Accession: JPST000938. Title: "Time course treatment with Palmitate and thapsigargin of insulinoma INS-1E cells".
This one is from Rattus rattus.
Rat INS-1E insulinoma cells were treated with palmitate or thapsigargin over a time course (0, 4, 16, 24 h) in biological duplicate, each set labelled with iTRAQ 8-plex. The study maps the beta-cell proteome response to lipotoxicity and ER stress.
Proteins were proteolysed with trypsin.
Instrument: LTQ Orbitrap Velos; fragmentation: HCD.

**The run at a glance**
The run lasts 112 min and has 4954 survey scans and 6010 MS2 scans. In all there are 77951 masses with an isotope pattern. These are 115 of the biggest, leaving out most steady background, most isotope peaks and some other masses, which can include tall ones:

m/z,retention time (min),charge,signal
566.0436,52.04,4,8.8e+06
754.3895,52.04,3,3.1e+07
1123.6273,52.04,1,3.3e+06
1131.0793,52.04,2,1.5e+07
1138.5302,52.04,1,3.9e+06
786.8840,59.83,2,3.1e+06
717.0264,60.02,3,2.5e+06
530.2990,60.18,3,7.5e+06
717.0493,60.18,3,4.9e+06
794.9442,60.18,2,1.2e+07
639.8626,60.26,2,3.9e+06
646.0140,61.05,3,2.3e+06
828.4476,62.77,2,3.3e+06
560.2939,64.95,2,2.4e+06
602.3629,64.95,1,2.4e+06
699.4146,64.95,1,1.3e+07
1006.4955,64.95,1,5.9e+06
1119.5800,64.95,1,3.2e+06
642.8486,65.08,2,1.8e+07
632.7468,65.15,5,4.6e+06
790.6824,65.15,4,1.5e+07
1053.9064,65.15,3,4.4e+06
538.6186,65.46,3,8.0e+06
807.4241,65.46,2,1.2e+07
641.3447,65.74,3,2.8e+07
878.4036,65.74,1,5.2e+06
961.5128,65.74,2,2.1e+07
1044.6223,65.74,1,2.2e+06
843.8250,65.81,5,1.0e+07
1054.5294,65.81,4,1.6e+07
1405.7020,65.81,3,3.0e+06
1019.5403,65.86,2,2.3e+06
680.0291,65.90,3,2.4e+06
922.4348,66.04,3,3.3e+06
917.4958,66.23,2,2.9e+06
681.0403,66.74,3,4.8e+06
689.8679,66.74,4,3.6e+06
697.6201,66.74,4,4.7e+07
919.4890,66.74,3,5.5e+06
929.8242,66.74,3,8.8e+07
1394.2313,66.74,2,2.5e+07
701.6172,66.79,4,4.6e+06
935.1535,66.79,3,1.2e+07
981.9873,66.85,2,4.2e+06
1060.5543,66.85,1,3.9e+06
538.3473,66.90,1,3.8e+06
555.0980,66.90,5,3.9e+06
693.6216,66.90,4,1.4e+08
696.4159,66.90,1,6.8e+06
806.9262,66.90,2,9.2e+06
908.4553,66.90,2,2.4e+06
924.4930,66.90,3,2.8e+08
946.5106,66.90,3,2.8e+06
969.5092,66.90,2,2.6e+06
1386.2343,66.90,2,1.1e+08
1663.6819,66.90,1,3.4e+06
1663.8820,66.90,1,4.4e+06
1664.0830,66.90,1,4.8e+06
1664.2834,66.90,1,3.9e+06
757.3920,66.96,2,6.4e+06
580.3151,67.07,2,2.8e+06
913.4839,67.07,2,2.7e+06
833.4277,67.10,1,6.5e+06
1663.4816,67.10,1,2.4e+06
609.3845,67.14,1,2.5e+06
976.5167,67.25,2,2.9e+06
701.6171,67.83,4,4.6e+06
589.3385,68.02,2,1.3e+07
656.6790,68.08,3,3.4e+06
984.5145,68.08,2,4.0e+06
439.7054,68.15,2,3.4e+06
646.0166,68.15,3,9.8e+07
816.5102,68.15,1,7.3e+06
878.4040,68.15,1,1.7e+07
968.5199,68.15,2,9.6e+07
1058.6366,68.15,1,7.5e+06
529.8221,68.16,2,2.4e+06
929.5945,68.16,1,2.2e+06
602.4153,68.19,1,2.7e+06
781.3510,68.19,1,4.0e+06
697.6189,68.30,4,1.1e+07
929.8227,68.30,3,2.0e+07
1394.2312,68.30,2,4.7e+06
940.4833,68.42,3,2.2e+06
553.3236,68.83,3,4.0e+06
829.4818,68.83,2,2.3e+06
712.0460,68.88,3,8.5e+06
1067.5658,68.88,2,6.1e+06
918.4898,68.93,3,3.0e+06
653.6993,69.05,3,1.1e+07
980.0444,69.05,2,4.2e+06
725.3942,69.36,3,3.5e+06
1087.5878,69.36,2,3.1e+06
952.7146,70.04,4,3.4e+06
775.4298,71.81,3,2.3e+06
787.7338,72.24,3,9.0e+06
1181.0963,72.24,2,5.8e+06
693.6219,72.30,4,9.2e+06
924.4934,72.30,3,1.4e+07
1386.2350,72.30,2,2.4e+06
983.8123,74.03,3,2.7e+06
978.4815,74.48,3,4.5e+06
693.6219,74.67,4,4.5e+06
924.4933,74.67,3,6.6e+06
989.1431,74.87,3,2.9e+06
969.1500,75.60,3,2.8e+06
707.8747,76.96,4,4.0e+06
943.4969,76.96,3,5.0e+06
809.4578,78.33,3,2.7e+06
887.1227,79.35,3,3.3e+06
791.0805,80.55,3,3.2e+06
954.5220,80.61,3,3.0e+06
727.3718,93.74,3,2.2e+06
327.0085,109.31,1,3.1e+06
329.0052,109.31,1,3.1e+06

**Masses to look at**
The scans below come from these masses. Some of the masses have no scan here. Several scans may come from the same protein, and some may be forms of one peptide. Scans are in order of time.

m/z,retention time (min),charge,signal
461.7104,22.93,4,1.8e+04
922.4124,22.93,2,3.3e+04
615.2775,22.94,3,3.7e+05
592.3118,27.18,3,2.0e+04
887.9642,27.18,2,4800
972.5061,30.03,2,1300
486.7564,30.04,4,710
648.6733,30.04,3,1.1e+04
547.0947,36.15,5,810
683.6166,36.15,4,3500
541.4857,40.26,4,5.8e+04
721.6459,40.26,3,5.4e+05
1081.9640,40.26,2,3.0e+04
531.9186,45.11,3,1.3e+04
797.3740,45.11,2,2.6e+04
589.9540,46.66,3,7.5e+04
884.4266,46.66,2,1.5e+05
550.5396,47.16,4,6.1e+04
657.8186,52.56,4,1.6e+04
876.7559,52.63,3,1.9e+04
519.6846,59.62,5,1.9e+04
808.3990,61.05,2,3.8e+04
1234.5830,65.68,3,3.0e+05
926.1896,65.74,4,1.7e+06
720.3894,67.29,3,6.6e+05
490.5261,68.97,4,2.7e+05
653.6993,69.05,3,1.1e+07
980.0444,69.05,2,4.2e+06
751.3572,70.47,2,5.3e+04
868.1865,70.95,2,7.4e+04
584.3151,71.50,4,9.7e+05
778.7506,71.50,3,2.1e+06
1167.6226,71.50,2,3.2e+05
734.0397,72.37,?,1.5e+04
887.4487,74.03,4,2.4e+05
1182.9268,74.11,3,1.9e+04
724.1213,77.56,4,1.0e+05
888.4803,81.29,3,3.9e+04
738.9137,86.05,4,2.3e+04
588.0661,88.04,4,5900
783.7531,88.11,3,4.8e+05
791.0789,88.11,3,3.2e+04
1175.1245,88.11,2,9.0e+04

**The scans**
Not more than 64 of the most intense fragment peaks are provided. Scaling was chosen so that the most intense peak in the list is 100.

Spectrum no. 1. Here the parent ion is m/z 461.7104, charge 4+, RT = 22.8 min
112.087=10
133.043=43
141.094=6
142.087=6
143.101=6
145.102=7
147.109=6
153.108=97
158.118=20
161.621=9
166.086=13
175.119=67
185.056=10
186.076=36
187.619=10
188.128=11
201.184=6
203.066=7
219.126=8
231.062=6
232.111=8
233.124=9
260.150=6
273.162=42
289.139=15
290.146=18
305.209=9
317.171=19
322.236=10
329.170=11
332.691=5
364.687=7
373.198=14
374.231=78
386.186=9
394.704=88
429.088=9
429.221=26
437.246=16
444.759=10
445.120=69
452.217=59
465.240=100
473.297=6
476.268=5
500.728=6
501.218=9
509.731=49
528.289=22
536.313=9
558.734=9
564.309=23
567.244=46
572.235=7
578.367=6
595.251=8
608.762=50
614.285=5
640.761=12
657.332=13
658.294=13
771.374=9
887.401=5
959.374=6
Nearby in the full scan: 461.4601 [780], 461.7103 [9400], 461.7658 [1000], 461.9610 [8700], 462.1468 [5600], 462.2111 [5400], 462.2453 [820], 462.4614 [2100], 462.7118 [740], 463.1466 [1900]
Hits:
#1 (itraq8)-C(cam)VM(ox)DDDNEVRDR | 0.99
Annotated peaks:
imm(R-NH3) 112.087
imm(C(cam)) 133.043
y1 175.119
internal-DD-CO 203.066
internal-DD 231.062
y4++ 273.162
y2 290.146
intact tag 305.209
y5-NH3++ 329.170
y6-NH3++ 386.186
y6++ 394.704
y3-NH3 429.221
a1 437.246
y7++ 452.217
b1 465.240
y8-H2O++ 500.728
y8-NH3++ 501.218
y8++ 509.731
y4-NH3 528.289
a2 536.313
y9-NH3++ 558.734
b2 564.309
y9++ 567.244
y10-CH4SO++ 608.762
y10++ 640.761
y5-NH3 657.332
y6-NH3 771.374

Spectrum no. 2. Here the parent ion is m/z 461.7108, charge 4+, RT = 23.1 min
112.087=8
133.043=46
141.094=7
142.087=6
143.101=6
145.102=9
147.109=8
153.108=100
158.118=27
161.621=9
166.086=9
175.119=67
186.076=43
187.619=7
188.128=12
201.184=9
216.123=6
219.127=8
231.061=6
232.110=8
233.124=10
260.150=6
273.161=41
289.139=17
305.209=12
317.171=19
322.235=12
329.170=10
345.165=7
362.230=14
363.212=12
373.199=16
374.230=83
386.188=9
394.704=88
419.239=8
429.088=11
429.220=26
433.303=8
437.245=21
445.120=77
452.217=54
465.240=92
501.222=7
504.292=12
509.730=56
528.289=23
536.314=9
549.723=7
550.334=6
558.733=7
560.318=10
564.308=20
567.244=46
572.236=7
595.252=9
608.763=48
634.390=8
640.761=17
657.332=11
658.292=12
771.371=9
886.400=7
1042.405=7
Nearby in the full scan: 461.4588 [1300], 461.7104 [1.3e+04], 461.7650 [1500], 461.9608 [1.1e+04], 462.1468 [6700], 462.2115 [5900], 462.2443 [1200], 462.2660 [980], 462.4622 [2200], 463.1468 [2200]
Same precursor as scan 1 and at about the same time. Shared peaks include scan 1's b2, y1, y4++, y6++, y7++, y8++, y9++ and y10++.
Hits:
#1 (itraq8)-C(cam)VM(ox)DDDNEVRDR | 0.99
Annotated peaks:
imm(R-NH3) 112.087
imm(C(cam)) 133.043
y1 175.119
internal-DD 231.061
y4++ 273.161
intact tag 305.209
y5-NH3++ 329.170
y6-NH3++ 386.188
y6++ 394.704
y3-NH3 429.220
a1 437.245
y7++ 452.217
b1 465.240
y8-NH3++ 501.222
y8++ 509.730
y4-NH3 528.289
a2 536.314
y9-NH3++ 558.733
b2 564.308
y9++ 567.244
y10-CH4SO++ 608.763
y10++ 640.761
y5-NH3 657.332
y6-NH3 771.371
y7-NH3 886.400

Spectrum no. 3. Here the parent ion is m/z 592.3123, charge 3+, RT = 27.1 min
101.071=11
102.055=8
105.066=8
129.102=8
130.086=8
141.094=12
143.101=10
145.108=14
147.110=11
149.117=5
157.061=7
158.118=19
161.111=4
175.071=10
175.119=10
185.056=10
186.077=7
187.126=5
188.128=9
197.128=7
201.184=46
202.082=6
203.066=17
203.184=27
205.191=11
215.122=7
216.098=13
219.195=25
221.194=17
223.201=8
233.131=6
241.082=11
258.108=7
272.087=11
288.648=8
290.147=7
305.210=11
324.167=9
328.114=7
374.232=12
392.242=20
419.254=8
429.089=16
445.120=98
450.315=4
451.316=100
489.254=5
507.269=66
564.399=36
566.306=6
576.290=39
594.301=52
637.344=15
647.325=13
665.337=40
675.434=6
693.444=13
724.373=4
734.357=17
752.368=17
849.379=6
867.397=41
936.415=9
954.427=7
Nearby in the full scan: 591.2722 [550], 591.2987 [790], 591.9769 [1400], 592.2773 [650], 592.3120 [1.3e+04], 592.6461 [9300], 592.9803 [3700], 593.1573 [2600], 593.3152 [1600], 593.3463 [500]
Hits:
#1 (itraq8)-SDSASDSQEIK(itraq8) | 0.99
Annotated peaks:
imm(Q) 101.071
imm(E) 102.055
internal-DS-CO 175.071
internal-DS-H2O 185.056
internal-DS 203.066
internal-SQ 216.098
internal-QE 258.108
intact tag 305.210
b1 392.242
y1 451.316
b2-H2O 489.254
b2 507.269
y2 564.399
a3 566.306
b3-H2O 576.290
b3 594.301
a4 637.344
b4-H2O 647.325
b4 665.337
y3-H2O 675.434
y3 693.444
a5 724.373
b5-H2O 734.357
b5 752.368
b6-H2O 849.379
b6 867.397
b7-H2O 936.415
b7 954.427

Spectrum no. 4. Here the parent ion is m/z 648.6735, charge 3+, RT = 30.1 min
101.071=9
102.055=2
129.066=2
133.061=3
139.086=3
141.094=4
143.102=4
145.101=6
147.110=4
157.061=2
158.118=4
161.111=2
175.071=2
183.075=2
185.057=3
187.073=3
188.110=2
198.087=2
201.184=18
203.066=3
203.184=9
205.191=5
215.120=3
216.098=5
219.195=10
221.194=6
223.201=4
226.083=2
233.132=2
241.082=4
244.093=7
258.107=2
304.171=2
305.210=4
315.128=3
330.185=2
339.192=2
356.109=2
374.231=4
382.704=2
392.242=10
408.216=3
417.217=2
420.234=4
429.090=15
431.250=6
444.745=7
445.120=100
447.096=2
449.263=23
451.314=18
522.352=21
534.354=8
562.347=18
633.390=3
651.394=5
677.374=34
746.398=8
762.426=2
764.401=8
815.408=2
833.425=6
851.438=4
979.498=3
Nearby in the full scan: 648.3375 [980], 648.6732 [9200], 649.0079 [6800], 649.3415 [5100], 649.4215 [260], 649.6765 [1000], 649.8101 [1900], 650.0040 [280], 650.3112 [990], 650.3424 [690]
Hits:
#1 (itraq8)-SGIDSSQADQEAK(itraq8) | 0.99
Annotated peaks:
imm(Q) 101.071
imm(E) 102.055
intact tag 305.210
internal-QAD 315.128
b1 392.242
b2-H2O 431.250
b2 449.263
y1 451.314
y2 522.352
a3 534.354
b3 562.347
y3-H2O 633.390
y3 651.394
b4 677.374
b5-H2O 746.398
y4-NH3 762.426
b5 764.401
b6-H2O 833.425
b6 851.438
b7 979.498

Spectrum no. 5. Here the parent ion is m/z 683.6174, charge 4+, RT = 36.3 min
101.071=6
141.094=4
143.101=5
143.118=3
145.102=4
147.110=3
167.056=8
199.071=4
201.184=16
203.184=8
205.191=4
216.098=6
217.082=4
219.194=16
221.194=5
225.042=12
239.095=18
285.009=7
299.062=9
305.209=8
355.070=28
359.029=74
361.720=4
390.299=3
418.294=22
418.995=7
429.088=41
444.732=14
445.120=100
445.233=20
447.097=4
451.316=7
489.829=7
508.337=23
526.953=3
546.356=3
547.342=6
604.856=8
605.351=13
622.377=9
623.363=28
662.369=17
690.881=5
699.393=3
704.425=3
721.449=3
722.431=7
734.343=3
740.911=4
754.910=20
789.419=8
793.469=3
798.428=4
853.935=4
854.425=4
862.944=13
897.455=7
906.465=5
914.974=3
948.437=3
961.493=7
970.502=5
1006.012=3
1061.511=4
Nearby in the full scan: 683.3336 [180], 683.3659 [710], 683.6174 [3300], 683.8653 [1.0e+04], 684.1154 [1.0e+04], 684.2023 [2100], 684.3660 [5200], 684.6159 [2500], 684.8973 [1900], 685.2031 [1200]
Hits:
#1 (itraq8)-IQK(itraq8)DDDGQSESQAVNGK(itraq8) | 0.99
Annotated peaks:
imm(Q) 101.071
intact tag 305.209
a1 390.299
b1 418.294
y1 451.316
b3++ 489.829
y2 508.337
b2 546.356
b4++ 547.342
b5++ 604.856
y3-NH3 605.351
y3 622.377
b6++ 662.369
b7++ 690.881
y4-NH3 704.425
y4 721.449
b8++ 754.910
b9-H2O++ 789.419
b9++ 798.428
b10-H2O++ 853.935
b10-NH3++ 854.425
b10++ 862.944
b11-H2O++ 897.455
b11++ 906.465
b12-H2O++ 961.493
b12++ 970.502
b13++ 1006.012

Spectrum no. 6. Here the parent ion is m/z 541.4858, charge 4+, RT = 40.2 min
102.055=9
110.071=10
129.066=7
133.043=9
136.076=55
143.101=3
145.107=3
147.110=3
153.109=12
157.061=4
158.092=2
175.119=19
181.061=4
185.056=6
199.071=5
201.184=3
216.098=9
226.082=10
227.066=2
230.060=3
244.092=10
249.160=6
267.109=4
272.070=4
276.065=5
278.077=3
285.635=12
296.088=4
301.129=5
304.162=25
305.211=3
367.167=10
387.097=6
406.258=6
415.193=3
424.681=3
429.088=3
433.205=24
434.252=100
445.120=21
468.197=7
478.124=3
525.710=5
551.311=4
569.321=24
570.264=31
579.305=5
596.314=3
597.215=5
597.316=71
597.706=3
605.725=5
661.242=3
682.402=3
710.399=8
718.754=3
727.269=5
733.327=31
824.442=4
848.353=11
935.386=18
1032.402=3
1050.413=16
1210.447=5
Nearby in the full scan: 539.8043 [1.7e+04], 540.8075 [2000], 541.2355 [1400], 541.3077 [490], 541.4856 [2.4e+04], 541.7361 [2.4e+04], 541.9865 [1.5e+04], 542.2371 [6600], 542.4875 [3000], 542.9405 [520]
Hits:
#1 (itraq8)-EYINEC(cam)DSDYHEER | 0.99
Annotated peaks:
imm(E) 102.055
imm(H) 110.071
imm(C(cam)) 133.043
imm(Y) 136.076
y1-NH3 158.092
y1 175.119
internal-NE-CO 216.098
internal-NE-H2O 226.082
internal-NE 244.092
internal-HE 267.109
internal-C(cam)D 276.065
y4++ 285.635
internal-YH 301.129
y2 304.162
intact tag 305.211
y5++ 367.167
a1 406.258
y3-H2O 415.193
y6++ 424.681
y3 433.205
b1 434.252
y7++ 468.197
internal-C(cam)DSD 478.124
y8++ 525.710
a2 569.321
y4 570.264
b2-H2O 579.305
y9-NH3++ 597.215
b2 597.316
y9-NH3++ 13C 597.706
y9++ 605.725
y10-H2O++ 661.242
a3 682.402
b3 710.399
y11-NH3++ 718.754
y11++ 727.269
y5 733.327
b4 824.442
y6 848.353
y7 935.386
y8-H2O 1032.402
y8 1050.413
y9 1210.447

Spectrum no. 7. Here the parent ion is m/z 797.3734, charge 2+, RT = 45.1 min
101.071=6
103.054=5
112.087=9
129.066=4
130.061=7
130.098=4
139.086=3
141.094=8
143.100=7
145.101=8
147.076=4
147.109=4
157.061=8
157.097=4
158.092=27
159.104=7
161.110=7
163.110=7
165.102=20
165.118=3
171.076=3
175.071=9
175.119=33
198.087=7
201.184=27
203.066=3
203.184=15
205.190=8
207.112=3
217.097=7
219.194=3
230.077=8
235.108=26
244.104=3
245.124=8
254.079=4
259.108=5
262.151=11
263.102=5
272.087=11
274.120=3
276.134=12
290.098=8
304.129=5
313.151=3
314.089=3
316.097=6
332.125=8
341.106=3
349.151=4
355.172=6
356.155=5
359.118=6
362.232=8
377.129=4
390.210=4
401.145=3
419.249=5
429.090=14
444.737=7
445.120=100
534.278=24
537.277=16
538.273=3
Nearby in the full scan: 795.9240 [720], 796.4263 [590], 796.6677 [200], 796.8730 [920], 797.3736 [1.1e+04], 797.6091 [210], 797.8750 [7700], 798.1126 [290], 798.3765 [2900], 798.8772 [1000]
Hits:
#1 (itraq8)-GGDFSSSDFQSR | 0.99
Annotated peaks:
imm(Q) 101.071
imm(R-NH3) 112.087
y1-NH3 158.092
y1 175.119
y2-NH3 245.124
y2 262.151
internal-SSD-H2O 272.087
internal-SSD 290.098
b1 362.232
internal-SSSD 377.129
y3 390.210
b2 419.249
b3 534.278
y4 537.277
y4 13C 538.273

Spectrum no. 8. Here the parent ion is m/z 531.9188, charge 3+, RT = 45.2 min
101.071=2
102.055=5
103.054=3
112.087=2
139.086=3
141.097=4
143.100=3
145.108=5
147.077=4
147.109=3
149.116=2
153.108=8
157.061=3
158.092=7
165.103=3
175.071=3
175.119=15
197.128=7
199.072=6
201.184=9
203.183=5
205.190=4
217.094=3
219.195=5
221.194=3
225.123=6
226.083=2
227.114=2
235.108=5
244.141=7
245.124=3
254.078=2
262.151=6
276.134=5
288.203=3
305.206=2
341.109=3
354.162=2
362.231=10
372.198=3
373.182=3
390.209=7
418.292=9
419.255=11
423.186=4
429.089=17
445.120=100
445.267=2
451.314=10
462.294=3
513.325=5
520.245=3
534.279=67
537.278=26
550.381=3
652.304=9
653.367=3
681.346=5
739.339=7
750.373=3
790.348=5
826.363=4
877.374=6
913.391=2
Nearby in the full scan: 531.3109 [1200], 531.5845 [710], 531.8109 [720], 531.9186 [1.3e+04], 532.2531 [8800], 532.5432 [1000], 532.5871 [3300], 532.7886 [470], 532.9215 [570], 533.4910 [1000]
Same neutral mass as scan 7, in a different charge state and at about the same time. Recurring here: scan 7's b1, b2, b3, y1, y2, y3 and y4.
Hits:
#1 (itraq8)-GGDFSSSDFQSR | 0.99
Annotated peaks:
imm(Q) 101.071
imm(R-NH3) 112.087
internal-SS-CO 147.077
internal-SS-H2O 157.061
y1-NH3 158.092
internal-SS 175.071
y1 175.119
internal-FS-H2O 217.094
internal-FS 235.108
y2-H2O 244.141
y2-NH3 245.124
y2 262.151
internal-FQ 276.134
y9+++ 354.162
b1 362.231
y3-H2O 372.198
y3-NH3 373.182
y3 390.209
b2 419.255
y4-NH3 520.245
b3 534.279
y4 537.278
y5 652.304
b4 681.346
y6 739.339
b5-H2O 750.373
y7 826.363
y8 913.391

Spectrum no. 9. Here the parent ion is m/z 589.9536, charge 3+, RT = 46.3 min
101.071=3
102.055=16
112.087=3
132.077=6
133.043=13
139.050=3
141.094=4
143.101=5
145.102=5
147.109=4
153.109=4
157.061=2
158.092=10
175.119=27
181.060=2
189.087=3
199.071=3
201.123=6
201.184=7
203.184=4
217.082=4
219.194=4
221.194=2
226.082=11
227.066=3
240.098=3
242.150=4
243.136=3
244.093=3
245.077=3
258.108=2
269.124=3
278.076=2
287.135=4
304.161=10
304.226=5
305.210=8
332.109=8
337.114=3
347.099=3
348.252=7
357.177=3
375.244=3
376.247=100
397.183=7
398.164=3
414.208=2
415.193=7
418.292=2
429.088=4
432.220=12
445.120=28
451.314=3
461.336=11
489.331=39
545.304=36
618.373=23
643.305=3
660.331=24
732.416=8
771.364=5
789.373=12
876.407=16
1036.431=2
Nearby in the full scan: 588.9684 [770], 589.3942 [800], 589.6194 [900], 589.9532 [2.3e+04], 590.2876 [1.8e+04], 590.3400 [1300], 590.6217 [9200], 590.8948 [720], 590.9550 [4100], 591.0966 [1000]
Hits:
#1 (itraq8)-ALENC(cam)SEDLQER | 0.99
Annotated peaks:
imm(Q) 101.071
imm(E) 102.055
imm(R-NH3) 112.087
imm(C(cam)) 133.043
y1-NH3 158.092
y1 175.119
internal-SE-CO 189.087
internal-SE-H2O 199.071
internal-SE 217.082
internal-EN-H2O 226.082
internal-ED-H2O 227.066
internal-QE-H2O 240.098
internal-LQ 242.150
internal-LE 243.136
internal-EN 244.093
internal-ED 245.077
internal-QE 258.108
y2-NH3 287.135
y2 304.161
intact tag 305.210
internal-SED 332.109
a1 348.252
internal-LEN 357.177
b1 376.247
y3-H2O 414.208
y3-NH3 415.193
y3 432.220
a2 461.336
b2 489.331
y4 545.304
b3 618.373
y5-NH3 643.305
y5 660.331
b4 732.416
y6-H2O 771.364
y6 789.373
y7 876.407
y8 1036.431

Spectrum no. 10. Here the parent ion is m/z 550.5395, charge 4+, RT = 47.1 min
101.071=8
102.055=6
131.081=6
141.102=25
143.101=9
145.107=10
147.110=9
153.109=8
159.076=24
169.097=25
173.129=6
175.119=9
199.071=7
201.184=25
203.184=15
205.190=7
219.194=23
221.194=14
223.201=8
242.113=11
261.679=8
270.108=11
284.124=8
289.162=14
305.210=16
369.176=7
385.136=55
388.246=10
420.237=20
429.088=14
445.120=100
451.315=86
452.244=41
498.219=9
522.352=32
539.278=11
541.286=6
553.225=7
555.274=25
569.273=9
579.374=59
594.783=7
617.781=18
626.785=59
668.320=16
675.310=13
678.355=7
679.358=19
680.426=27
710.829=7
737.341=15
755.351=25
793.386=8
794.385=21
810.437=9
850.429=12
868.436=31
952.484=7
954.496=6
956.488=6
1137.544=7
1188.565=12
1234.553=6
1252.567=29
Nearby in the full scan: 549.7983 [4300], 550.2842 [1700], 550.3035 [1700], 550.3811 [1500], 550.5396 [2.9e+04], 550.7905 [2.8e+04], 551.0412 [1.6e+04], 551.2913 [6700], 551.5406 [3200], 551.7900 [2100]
Hits: unidentified

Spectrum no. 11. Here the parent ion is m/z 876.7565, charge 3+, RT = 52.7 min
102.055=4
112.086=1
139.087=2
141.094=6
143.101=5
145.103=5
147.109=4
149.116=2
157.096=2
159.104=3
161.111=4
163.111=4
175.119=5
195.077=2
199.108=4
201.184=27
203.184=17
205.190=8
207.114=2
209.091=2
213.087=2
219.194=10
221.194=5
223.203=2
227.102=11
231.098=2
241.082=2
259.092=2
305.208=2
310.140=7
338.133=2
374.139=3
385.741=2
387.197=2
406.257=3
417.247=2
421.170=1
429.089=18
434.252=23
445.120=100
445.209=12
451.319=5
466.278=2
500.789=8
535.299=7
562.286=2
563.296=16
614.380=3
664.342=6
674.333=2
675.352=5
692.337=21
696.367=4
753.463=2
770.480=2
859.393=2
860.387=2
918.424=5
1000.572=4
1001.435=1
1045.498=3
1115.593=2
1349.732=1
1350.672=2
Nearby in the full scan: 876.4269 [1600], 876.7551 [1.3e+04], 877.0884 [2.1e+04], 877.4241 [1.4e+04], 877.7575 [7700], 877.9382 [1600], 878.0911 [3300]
Hits:
#1 (itraq8)-EEEPEM(ox)VDSFDTERYK(itraq8) | 0.99
Annotated peaks:
imm(E) 102.055
imm(R-NH3) 112.086
intact tag 305.208
internal-PEM(ox) 374.139
y3++ 385.741
internal-TER 387.197
a1 406.257
b1 434.252
y1 451.319
y5++ 500.789
a2 535.299
b2 563.296
y2 614.380
a3 664.342
b3-H2O 674.333
y8++ 675.352
b3 692.337
y3-NH3 753.463
y3 770.480
b5 918.424
y5 1000.572
y6 1115.593

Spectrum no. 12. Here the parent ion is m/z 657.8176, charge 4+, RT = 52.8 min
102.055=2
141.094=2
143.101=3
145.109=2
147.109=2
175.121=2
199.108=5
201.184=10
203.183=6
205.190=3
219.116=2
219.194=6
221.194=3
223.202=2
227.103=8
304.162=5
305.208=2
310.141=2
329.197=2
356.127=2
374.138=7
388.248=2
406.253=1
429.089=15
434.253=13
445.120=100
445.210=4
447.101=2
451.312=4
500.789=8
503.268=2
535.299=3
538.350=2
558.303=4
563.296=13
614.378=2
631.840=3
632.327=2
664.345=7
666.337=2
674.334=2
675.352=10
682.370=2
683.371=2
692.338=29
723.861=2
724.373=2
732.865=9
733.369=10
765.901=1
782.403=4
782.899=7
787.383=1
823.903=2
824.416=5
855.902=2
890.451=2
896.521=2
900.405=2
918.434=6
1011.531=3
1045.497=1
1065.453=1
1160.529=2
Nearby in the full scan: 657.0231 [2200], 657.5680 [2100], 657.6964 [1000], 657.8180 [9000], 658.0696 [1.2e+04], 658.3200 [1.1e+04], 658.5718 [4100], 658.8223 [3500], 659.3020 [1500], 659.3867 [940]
Same neutral mass as scan 11, at another charge and at about the same time. The peaks in common include that scan's b1, b2, b3, b5, y1, y2, y5++ and y8++.
Hits:
#1 (itraq8)-EEEPEM(ox)VDSFDTERYK(itraq8) | 0.99
Annotated peaks:
imm(E) 102.055
intact tag 305.208
internal-PEM(ox)-H2O 356.127
internal-PEM(ox) 374.138
b1 434.253
y1 451.312
y5++ 500.789
a2 535.299
y6++ 558.303
b2 563.296
y2 614.378
y7++ 631.840
a3 664.345
b3-H2O 674.334
y8++ 675.352
b3 692.338
y9-H2O++ 723.861
y9-H2O++ 13C 724.373
y9++ 732.865
y9++ 13C 733.369
y10++ 782.403
y10++ 13C 782.899
b5 918.434

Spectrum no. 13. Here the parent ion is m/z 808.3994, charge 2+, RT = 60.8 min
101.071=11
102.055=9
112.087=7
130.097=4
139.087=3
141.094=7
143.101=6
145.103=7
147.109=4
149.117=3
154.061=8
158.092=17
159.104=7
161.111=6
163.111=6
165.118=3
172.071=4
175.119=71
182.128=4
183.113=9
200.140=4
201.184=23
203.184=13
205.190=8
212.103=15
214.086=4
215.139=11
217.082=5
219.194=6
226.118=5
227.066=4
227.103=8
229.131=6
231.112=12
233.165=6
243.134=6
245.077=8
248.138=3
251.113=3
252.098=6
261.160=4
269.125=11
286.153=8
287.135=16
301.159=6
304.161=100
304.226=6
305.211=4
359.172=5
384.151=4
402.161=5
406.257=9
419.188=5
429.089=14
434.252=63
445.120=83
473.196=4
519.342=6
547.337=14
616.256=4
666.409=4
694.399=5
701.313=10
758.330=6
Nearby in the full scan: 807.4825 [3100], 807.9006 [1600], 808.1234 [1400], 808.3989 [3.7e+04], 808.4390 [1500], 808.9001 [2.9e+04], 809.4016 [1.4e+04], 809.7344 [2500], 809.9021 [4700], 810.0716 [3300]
Hits:
#1 (itraq8)-EIFM(ox)QVEDER | 0.99
Annotated peaks:
imm(Q) 101.071
imm(E) 102.055
imm(R-NH3) 112.087
y1-NH3 158.092
y1 175.119
internal-ED-CO 217.082
internal-ED-H2O 227.066
internal-IF-CO 233.165
internal-ED 245.077
internal-IF 261.160
y2-H2O 286.153
y2-NH3 287.135
y2 304.161
intact tag 305.211
y3-NH3 402.161
a1 406.257
y3 419.188
b1 434.252
a2 519.342
b2 547.337
a3 666.409
b3 694.399
y6-NH3 758.330

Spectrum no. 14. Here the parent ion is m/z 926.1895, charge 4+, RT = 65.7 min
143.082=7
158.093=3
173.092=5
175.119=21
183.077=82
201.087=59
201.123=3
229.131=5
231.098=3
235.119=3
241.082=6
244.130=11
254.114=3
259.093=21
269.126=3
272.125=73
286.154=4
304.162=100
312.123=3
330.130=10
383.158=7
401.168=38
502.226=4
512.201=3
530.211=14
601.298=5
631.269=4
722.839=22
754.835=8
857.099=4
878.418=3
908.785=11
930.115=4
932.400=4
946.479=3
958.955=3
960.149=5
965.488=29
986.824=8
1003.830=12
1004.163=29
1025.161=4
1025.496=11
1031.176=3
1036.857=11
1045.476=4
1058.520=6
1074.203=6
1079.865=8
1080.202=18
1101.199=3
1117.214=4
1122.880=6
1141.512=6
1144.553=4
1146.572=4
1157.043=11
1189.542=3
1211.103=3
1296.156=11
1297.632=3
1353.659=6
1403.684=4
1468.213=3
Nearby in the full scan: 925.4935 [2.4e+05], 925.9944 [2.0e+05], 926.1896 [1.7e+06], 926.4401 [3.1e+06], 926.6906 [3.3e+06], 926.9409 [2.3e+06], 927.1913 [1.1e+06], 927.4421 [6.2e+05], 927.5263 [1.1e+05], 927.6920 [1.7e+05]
Hits:
#1 (ac)-SAAEEVDGLGVVRPHYGSVLDNERLTAEEM(ox)DER | 0.90
Annotated peaks:
internal-AA 143.082
y1-NH3 158.093
a2 173.092
y1 175.119
b2-H2O 183.077
b2 201.087
internal-EE-CO 231.098
internal-PH 235.119
internal-EE-H2O 241.082
a3 244.130
b3-H2O 254.114
internal-EE 259.093
b3 272.125
y2-H2O 286.154
y2 304.162
internal-AEE-H2O 312.123
internal-AEE 330.130
b4-H2O 383.158
b4 401.168
y4-CH4SO 502.226
b5-H2O 512.201
b5 530.211
y5-CH4SO 631.269
y12-CH4SO++ 722.839
y12++ 754.835
y24+++ 930.115
y8-CH4SO 932.400
b27+++ 960.149
y26+++ 986.824
y27+++ 1025.161
y27+++ 13C 1025.496
y9-CH4SO 1045.476
y29+++ 1101.199

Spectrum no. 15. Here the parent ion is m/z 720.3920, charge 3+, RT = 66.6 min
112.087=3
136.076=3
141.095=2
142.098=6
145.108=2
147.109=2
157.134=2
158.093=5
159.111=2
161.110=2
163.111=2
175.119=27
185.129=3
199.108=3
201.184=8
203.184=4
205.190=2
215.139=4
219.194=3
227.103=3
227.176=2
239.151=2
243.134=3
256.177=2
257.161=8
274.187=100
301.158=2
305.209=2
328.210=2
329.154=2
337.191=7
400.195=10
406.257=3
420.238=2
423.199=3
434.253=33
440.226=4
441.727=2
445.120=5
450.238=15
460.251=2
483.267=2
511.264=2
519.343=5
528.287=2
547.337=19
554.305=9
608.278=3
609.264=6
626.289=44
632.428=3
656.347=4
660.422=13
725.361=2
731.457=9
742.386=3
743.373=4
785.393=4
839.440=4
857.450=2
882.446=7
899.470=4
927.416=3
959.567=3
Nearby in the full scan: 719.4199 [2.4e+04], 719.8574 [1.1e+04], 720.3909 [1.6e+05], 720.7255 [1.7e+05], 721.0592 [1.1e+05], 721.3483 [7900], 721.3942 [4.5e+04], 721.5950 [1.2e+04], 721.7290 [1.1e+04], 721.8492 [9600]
Hits:
#1 (itraq8)-ELLALDSVDPEGRADVR | 0.99
Annotated peaks:
imm(R-NH3) 112.087
internal-LA-CO 157.134
y1-NH3 158.093
y1 175.119
internal-LA 185.129
internal-PE-CO 199.108
internal-PE 227.103
internal-LL 227.176
y2-H2O 256.177
y2-NH3 257.161
y2 274.187
intact tag 305.209
y6++ 337.191
internal-GRAD 400.195
a1 406.257
b1 434.253
internal-PEGR 440.226
y8-NH3++ 441.727
y8++ 450.238
y4 460.251
internal-PEGRA 511.264
a2 519.343
b2 547.337
internal-PEGRAD 626.289
a3 632.428
y6-NH3 656.347
b3 660.422
b4 731.457
y7-NH3 785.393
y8-NH3 882.446
y8 899.470
b6 959.567

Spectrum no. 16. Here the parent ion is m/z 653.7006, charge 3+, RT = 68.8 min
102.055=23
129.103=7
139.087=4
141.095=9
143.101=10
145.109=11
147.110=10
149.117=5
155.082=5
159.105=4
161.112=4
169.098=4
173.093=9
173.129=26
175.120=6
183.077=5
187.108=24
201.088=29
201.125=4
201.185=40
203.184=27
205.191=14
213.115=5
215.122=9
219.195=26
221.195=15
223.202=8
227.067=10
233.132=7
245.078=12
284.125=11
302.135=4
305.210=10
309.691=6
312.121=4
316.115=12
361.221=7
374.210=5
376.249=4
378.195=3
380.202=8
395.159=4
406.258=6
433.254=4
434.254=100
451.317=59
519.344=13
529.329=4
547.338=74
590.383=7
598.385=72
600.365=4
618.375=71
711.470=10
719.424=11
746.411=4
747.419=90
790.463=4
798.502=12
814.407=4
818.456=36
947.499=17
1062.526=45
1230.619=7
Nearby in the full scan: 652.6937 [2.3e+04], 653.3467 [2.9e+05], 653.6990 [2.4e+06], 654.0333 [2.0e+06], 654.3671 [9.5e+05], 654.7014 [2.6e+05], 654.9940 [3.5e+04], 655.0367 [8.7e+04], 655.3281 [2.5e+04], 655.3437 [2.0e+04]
Hits:
#1 (itraq8)-ELAEAEDVSIFK(itraq8) | 0.99
Annotated peaks:
imm(E) 102.055
internal-VS-H2O 169.098
internal-AE-CO 173.093
internal-SI-CO 173.129
internal-AE-H2O 183.077
internal-VS 187.108
internal-AE 201.088
internal-SI 201.125
internal-ED-H2O 227.067
internal-ED 245.078
internal-DVS-H2O 284.125
internal-DVS 302.135
intact tag 305.210
internal-AED 316.115
a1 406.258
b1 434.254
y1 451.317
a2 519.344
b2-H2O 529.329
b2 547.338
a3 590.383
y2 598.385
b3-H2O 600.365
b3 618.375
y3 711.470
a4 719.424
b4 747.419
a5 790.463
y4 798.502
b5 818.456
b6 947.499
b7 1062.526
b9-H2O 1230.619

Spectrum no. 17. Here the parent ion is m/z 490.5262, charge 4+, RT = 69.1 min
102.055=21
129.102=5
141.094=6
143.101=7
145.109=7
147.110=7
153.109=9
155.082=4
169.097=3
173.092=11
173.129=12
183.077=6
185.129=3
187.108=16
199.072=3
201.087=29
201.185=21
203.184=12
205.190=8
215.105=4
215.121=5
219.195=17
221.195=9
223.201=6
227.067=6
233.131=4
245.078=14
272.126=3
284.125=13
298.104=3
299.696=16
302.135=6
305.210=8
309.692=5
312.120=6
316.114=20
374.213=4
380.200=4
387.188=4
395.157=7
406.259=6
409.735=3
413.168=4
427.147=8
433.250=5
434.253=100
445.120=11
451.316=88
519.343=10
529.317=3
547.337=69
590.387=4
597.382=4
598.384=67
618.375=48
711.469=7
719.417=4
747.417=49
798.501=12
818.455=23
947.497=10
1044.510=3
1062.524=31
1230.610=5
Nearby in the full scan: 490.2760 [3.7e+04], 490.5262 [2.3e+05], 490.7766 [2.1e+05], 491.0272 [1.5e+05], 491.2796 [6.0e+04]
The same neutral mass as scan 16, at another charge and at about the same time. The peaks in common include that scan's b4, b5, b6, b7, y1, y2, y3 and y4.
Hits:
#1 (itraq8)-ELAEAEDVSIFK(itraq8) | 0.99
Annotated peaks:
imm(E) 102.055
internal-VS-H2O 169.097
internal-AE-CO 173.092
internal-AE-H2O 183.077
internal-LA 185.129
internal-VS 187.108
internal-AE 201.087
internal-DV 215.105
internal-ED-H2O 227.067
internal-ED 245.078
internal-AEA 272.126
internal-DVS-H2O 284.125
internal-AED-H2O 298.104
y2++ 299.696
internal-DVS 302.135
intact tag 305.210
internal-AED 316.114
a1 406.259
b1 434.253
y1 451.316
a2 519.343
b2 547.337
y2 598.384
b3 618.375
y3 711.469
a4 719.417
b4 747.417
y4 798.501
b5 818.455
b6 947.497
b7-H2O 1044.510
b7 1062.524
b9-H2O 1230.610

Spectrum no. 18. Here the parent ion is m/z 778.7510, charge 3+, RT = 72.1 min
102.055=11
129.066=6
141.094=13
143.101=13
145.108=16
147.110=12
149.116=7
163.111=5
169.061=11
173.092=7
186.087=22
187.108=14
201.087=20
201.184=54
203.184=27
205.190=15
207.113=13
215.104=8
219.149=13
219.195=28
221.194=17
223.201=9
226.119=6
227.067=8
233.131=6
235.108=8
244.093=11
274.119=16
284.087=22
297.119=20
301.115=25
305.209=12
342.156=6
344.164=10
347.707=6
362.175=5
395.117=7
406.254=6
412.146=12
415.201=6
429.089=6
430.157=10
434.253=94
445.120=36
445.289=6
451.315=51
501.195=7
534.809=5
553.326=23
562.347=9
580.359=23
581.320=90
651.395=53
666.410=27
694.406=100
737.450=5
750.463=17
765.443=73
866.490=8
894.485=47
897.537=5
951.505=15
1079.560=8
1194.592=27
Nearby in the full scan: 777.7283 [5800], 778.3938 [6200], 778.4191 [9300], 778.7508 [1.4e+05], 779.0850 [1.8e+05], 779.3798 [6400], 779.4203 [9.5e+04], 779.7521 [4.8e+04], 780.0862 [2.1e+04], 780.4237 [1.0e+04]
Hits:
#1 (itraq8)-EFLAEGQDVGSFVAEK(itraq8) | 0.99
Annotated peaks:
imm(E) 102.055
internal-AE-CO 173.092
internal-GQ 186.087
internal-DV-CO 187.108
internal-AE 201.087
internal-SF-CO 207.113
internal-DV 215.104
internal-SF 235.108
internal-QD 244.093
internal-GQD 301.115
intact tag 305.209
a1 406.254
internal-EGQD 430.157
b1 434.253
y1 451.315
a2 553.326
y2-H2O 562.347
y2 580.359
b2 581.320
y3 651.395
a3 666.410
b3 694.406
a4 737.450
y4 750.463
b4 765.443
a5 866.490
b5 894.485
y5 897.537
b6 951.505
b7 1079.560
b8 1194.592

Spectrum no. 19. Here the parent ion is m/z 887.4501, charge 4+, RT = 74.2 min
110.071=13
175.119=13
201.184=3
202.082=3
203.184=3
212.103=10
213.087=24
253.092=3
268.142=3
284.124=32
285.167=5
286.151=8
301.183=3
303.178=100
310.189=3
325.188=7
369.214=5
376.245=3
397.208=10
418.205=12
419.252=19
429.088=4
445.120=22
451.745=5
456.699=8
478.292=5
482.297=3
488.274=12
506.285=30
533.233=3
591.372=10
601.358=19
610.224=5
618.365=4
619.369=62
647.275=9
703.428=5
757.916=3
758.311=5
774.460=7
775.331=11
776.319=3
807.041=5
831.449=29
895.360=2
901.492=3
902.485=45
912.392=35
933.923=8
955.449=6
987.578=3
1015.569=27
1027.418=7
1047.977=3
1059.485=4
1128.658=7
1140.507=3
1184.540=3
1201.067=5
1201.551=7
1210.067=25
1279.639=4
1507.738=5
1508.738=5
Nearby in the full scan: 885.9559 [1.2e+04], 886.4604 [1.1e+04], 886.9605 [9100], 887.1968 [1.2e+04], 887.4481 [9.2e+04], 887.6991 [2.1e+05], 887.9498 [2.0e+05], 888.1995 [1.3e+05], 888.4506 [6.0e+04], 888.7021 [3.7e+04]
Hits:
#1 (itraq8)-NSLPDALLPNLLDRTPNEEIDHQNDDQR | 0.99
Annotated peaks:
imm(H) 110.071
y1 175.119
internal-PN 212.103
internal-PD 213.087
internal-DH 253.092
internal-PDA 284.124
y2-H2O 285.167
y2-NH3 286.151
y2 303.178
internal-LPN 325.188
internal-LPDA 397.208
y3 418.205
b1 419.252
y7++ 456.699
a2 478.292
b2-H2O 488.274
b2 506.285
y4 533.233
a3 591.372
b3-H2O 601.358
b3 619.369
y5 647.275
y6-NH3 758.311
y6 775.331
y20+++ 807.041
b5 831.449
y7-NH3 895.360
b6 902.485
y7 912.392
y15++ 933.923
a7 987.578
b7 1015.569
y8 1027.418
y17++ 1047.977
b8 1128.658
y9 1140.507
y20-H2O++ 1201.067
y20-NH3++ 1201.551
y20++ 1210.067

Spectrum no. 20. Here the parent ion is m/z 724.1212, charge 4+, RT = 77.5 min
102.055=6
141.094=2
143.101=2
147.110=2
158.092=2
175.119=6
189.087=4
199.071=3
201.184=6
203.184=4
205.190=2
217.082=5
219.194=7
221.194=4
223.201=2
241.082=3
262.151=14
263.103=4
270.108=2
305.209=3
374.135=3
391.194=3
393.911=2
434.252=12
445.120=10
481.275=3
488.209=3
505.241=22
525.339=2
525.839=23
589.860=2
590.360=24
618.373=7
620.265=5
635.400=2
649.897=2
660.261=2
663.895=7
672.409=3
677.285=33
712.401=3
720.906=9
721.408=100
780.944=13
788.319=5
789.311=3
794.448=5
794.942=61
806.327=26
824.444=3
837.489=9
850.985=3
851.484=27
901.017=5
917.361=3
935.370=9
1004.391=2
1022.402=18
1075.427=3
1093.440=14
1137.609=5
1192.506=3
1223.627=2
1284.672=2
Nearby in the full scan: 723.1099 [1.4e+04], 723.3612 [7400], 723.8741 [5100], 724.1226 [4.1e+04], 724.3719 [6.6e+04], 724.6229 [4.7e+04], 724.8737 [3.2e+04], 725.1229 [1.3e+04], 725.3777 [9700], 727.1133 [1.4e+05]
Hits:
#1 (itraq8)-EALK(itraq8)EFDFLVASEEGDNESR | 0.99
Annotated peaks:
imm(E) 102.055
y1-NH3 158.092
y1 175.119
internal-SE-CO 189.087
internal-SE-H2O 199.071
internal-SE 217.082
y2 262.151
internal-FD 263.103
intact tag 305.209
y3 391.194
b1 434.252
y4-NH3 488.209
y4 505.241
b4++ 525.839
b5++ 590.360
b3 618.373
y5 620.265
y6-NH3 660.261
b6++ 663.895
y6 677.285
b7-H2O++ 712.401
b7++ 721.408
y7-H2O 788.319
y7-NH3 789.311
b8++ 794.942
y7 806.327
internal-K(itraq8)EFD 824.444
b9++ 851.484
b10++ 901.017
y8-H2O 917.361
y8 935.370
y9-H2O 1004.391
y9 1022.402
y10-H2O 1075.427
y10 1093.440
b15++ 1137.609
y11 1192.506

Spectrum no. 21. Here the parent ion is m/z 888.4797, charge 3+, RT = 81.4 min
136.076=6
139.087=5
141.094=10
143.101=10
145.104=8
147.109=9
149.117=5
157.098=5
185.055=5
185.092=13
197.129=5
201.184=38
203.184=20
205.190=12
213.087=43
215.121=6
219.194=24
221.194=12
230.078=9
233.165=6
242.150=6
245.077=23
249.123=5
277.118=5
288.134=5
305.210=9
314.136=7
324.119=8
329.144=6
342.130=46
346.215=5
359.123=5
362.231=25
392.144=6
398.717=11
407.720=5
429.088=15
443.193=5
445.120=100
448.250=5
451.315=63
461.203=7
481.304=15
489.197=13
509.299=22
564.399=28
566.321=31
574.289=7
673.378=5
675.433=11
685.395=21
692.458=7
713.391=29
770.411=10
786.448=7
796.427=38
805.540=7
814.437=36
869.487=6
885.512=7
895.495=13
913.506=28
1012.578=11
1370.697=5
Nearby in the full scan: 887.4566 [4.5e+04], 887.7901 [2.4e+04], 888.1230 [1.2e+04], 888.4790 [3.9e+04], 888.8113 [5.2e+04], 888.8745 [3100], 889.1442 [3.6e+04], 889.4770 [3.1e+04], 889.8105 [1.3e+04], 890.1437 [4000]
Hits:
#1 (itraq8)-GFGFTVVGGDEPDEFLQIK(itraq8) | 0.99
Annotated peaks:
internal-GGD 230.078
intact tag 305.210
internal-DEP-H2O 324.119
internal-VGGD 329.144
internal-DEP 342.130
internal-GGDE 359.123
b1 362.231
internal-DEF 392.144
y1 451.315
a2 481.304
internal-PDEF 489.197
b2 509.299
y2 564.399
b3 566.321
y3-NH3 675.433
a4 685.395
y3 692.458
b4 713.391
a5 786.448
b5-H2O 796.427
y4 805.540
b5 814.437
a6 885.512
b6-H2O 895.495
b6 913.506
b7 1012.578
b11 1370.697

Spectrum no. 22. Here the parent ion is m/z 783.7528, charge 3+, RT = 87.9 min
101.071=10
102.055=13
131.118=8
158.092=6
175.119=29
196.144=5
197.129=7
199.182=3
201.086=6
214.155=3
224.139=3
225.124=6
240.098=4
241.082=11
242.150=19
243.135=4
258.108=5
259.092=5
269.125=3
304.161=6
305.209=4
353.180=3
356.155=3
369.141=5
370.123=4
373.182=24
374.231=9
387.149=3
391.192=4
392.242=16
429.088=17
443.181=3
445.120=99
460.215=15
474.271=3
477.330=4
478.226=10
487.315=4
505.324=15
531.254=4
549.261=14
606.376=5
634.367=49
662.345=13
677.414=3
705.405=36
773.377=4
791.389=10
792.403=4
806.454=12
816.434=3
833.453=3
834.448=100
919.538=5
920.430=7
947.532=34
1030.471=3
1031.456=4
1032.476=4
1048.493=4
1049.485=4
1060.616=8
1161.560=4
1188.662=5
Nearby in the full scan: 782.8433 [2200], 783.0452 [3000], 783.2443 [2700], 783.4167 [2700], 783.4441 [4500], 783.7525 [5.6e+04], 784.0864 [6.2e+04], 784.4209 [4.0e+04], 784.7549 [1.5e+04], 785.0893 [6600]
Hits:
#1 (itraq8)-SLEAEILQLQEELASSER | 0.99
Annotated peaks:
imm(Q) 101.071
imm(E) 102.055
y1-NH3 158.092
y1 175.119
internal-EA 201.086
internal-LQ-CO 214.155
internal-LE-H2O 225.124
internal-QE-H2O 240.098
internal-EE-H2O 241.082
internal-LQ 242.150
internal-LE 243.135
internal-QE 258.108
internal-EE 259.092
y2 304.161
intact tag 305.209
internal-QEE-H2O 369.141
y3-H2O 373.182
internal-QEE 387.149
y3 391.192
b1 392.242
y4-H2O 460.215
a2 477.330
y4 478.226
b2-H2O 487.315
b2 505.324
y5-H2O 531.254
y5 549.261
a3 606.376
b3 634.367
y6 662.345
a4 677.414
b4 705.405
y7-H2O 773.377
y7 791.389
y7 13C 792.403
a5 806.454
b5-H2O 816.434
b5 834.448
a6 919.538
y8 920.430
b6 947.532
y9-H2O 1030.471
y9-NH3 1031.456
y9-NH3 13C 1032.476
y9 1048.493
y9 13C 1049.485
b7 1060.616
y10 1161.560
b8 1188.662

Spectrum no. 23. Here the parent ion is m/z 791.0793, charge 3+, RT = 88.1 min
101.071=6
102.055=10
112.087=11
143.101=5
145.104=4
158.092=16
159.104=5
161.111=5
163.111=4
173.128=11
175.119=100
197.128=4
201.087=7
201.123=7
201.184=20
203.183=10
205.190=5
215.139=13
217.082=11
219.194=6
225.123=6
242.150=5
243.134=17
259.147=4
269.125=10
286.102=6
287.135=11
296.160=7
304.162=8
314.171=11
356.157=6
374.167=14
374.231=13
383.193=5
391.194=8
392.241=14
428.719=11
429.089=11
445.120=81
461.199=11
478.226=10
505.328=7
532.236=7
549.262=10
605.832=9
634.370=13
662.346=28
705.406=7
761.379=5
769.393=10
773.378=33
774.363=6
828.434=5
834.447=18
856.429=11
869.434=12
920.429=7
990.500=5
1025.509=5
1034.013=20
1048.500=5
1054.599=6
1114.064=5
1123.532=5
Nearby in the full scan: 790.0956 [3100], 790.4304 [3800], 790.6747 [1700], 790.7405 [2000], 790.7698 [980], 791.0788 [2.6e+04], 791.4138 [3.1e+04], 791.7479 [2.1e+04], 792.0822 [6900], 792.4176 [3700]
Against scan 22, this peptide measures about 21.98 Da heavier. Shared peaks include scan 22's y1, y2, y3, y4, y5, y6, y8 and y9. Moved by the same mass: scan 22's b5 to 856.429.
Hits:
#1 (itraq8)-SLEAEILQLQEELASSER and a sodium ion in place of a proton (+21.982 Da), position not fixed by the fragments | 0.90
Annotated peaks:
imm(Q) 101.071
imm(E) 102.055
imm(R-NH3) 112.087
y1-NH3 158.092
y1 175.119
internal-EA 201.087
internal-LE-CO 215.139
internal-SE 217.082
internal-LE-H2O 225.123
internal-LQ 242.150
internal-LE 243.134
y2-NH3 287.135
internal-LEA-H2O 296.160
y2 304.162
internal-LEA 314.171
y3-NH3 374.167
y3 391.194
b1 392.241
y4-NH3 461.199
y4 478.226
b2 505.328
y5-NH3 532.236
y5 549.262
b3 634.370
y6 662.346
b4 705.406
y7-H2O 773.378
y7-NH3 774.363
a5 828.434
b5 856.429
y15++ 869.434
y8 920.429
y17++ 990.500
y9 1048.500

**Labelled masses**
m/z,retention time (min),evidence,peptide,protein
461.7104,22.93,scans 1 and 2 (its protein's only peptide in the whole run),(itraq8)-C(cam)VM(ox)DDDNEVRDR,Copg1 (rests on one peptide)
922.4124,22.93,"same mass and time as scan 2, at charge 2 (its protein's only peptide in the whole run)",(itraq8)-C(cam)VM(ox)DDDNEVRDR,Copg1 (rests on one peptide)
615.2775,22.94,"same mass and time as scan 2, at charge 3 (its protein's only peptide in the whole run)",(itraq8)-C(cam)VM(ox)DDDNEVRDR,Copg1 (rests on one peptide)
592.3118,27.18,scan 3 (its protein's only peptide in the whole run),(itraq8)-SDSASDSQEIK(itraq8),Nmt2 (rests on one peptide)
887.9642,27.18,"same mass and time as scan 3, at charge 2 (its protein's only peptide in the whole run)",(itraq8)-SDSASDSQEIK(itraq8),Nmt2 (rests on one peptide)
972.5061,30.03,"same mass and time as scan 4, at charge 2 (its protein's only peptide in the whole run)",(itraq8)-SGIDSSQADQEAK(itraq8),Ube2j1 (rests on one peptide)
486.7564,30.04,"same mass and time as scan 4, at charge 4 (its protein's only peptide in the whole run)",(itraq8)-SGIDSSQADQEAK(itraq8),Ube2j1 (rests on one peptide)
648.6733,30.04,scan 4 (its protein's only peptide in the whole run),(itraq8)-SGIDSSQADQEAK(itraq8),Ube2j1 (rests on one peptide)
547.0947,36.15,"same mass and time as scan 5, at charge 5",(itraq8)-IQK(itraq8)DDDGQSESQAVNGK(itraq8),Chga
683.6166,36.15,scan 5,(itraq8)-IQK(itraq8)DDDGQSESQAVNGK(itraq8),Chga
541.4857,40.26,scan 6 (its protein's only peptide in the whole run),(itraq8)-EYINEC(cam)DSDYHEER,Usp9x (rests on one peptide)
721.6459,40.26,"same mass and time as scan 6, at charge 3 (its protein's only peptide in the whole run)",(itraq8)-EYINEC(cam)DSDYHEER,Usp9x (rests on one peptide)
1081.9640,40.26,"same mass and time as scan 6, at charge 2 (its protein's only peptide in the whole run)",(itraq8)-EYINEC(cam)DSDYHEER,Usp9x (rests on one peptide)
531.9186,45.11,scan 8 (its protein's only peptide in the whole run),(itraq8)-GGDFSSSDFQSR,Rbm6 (rests on one peptide)
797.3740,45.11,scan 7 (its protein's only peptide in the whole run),(itraq8)-GGDFSSSDFQSR,Rbm6 (rests on one peptide)
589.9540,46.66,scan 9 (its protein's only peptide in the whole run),(itraq8)-ALENC(cam)SEDLQER,Cbr3 (rests on one peptide)
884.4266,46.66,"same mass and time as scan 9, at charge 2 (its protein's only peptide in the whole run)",(itraq8)-ALENC(cam)SEDLQER,Cbr3 (rests on one peptide)
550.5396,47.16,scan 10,unknown,-
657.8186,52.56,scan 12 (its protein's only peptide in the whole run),(itraq8)-EEEPEM(ox)VDSFDTERYK(itraq8),Mrpl55 (rests on one peptide)
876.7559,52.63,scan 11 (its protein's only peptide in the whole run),(itraq8)-EEEPEM(ox)VDSFDTERYK(itraq8),Mrpl55 (rests on one peptide)
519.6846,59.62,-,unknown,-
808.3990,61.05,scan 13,(itraq8)-EIFM(ox)QVEDER,Myh10
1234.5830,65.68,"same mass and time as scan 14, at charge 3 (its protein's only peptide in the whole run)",(ac)-SAAEEVDGLGVVRPHYGSVLDNERLTAEEM(ox)DER,"IQ motif containing GTPase activating protein 1 (Predicted), isoform CRA_c (A6JCC9) (rests on one peptide)"
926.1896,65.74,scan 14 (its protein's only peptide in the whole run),(ac)-SAAEEVDGLGVVRPHYGSVLDNERLTAEEM(ox)DER,"IQ motif containing GTPase activating protein 1 (Predicted), isoform CRA_c (A6JCC9) (rests on one peptide)"
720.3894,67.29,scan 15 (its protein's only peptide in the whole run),(itraq8)-ELLALDSVDPEGRADVR,Bag3 (rests on one peptide)
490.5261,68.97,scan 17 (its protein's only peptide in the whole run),(itraq8)-ELAEAEDVSIFK(itraq8),Atp5me (rests on one peptide)
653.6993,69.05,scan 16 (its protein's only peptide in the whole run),(itraq8)-ELAEAEDVSIFK(itraq8),Atp5me (rests on one peptide)
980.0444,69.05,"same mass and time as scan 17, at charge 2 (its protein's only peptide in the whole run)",(itraq8)-ELAEAEDVSIFK(itraq8),Atp5me (rests on one peptide)
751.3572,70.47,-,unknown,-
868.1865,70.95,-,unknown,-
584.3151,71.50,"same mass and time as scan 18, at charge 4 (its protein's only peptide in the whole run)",(itraq8)-EFLAEGQDVGSFVAEK(itraq8),Eif4g1 (rests on one peptide)
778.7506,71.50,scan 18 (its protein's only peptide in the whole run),(itraq8)-EFLAEGQDVGSFVAEK(itraq8),Eif4g1 (rests on one peptide)
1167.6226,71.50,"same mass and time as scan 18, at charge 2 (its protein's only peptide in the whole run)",(itraq8)-EFLAEGQDVGSFVAEK(itraq8),Eif4g1 (rests on one peptide)
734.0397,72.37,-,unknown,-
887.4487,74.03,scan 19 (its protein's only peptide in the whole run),(itraq8)-NSLPDALLPNLLDRTPNEEIDHQNDDQR,Dock7 (rests on one peptide)
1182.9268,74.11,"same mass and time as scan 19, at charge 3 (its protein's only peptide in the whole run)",(itraq8)-NSLPDALLPNLLDRTPNEEIDHQNDDQR,Dock7 (rests on one peptide)
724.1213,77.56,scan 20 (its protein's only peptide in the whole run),(itraq8)-EALK(itraq8)EFDFLVASEEGDNESR,Strn (rests on one peptide)
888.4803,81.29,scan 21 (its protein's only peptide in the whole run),(itraq8)-GFGFTVVGGDEPDEFLQIK(itraq8),Magi1 (rests on one peptide)
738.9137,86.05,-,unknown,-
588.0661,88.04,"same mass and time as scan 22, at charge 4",(itraq8)-SLEAEILQLQEELASSER,Myh10
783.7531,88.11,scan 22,(itraq8)-SLEAEILQLQEELASSER,Myh10
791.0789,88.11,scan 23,"(itraq8)-SLEAEILQLQEELASSER plus a sodium ion in place of a proton (+21.982 Da), site not determined",Myh10
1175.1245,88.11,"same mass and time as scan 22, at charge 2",(itraq8)-SLEAEILQLQEELASSER,Myh10

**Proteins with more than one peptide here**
- Scans 13, 22 and 23: 2 peptides of Myosin-10 (Myh10, Q9JLT0, Rattus norvegicus). These scans cover residues 1684-1701 and 1853-1862 of its 1976 residues.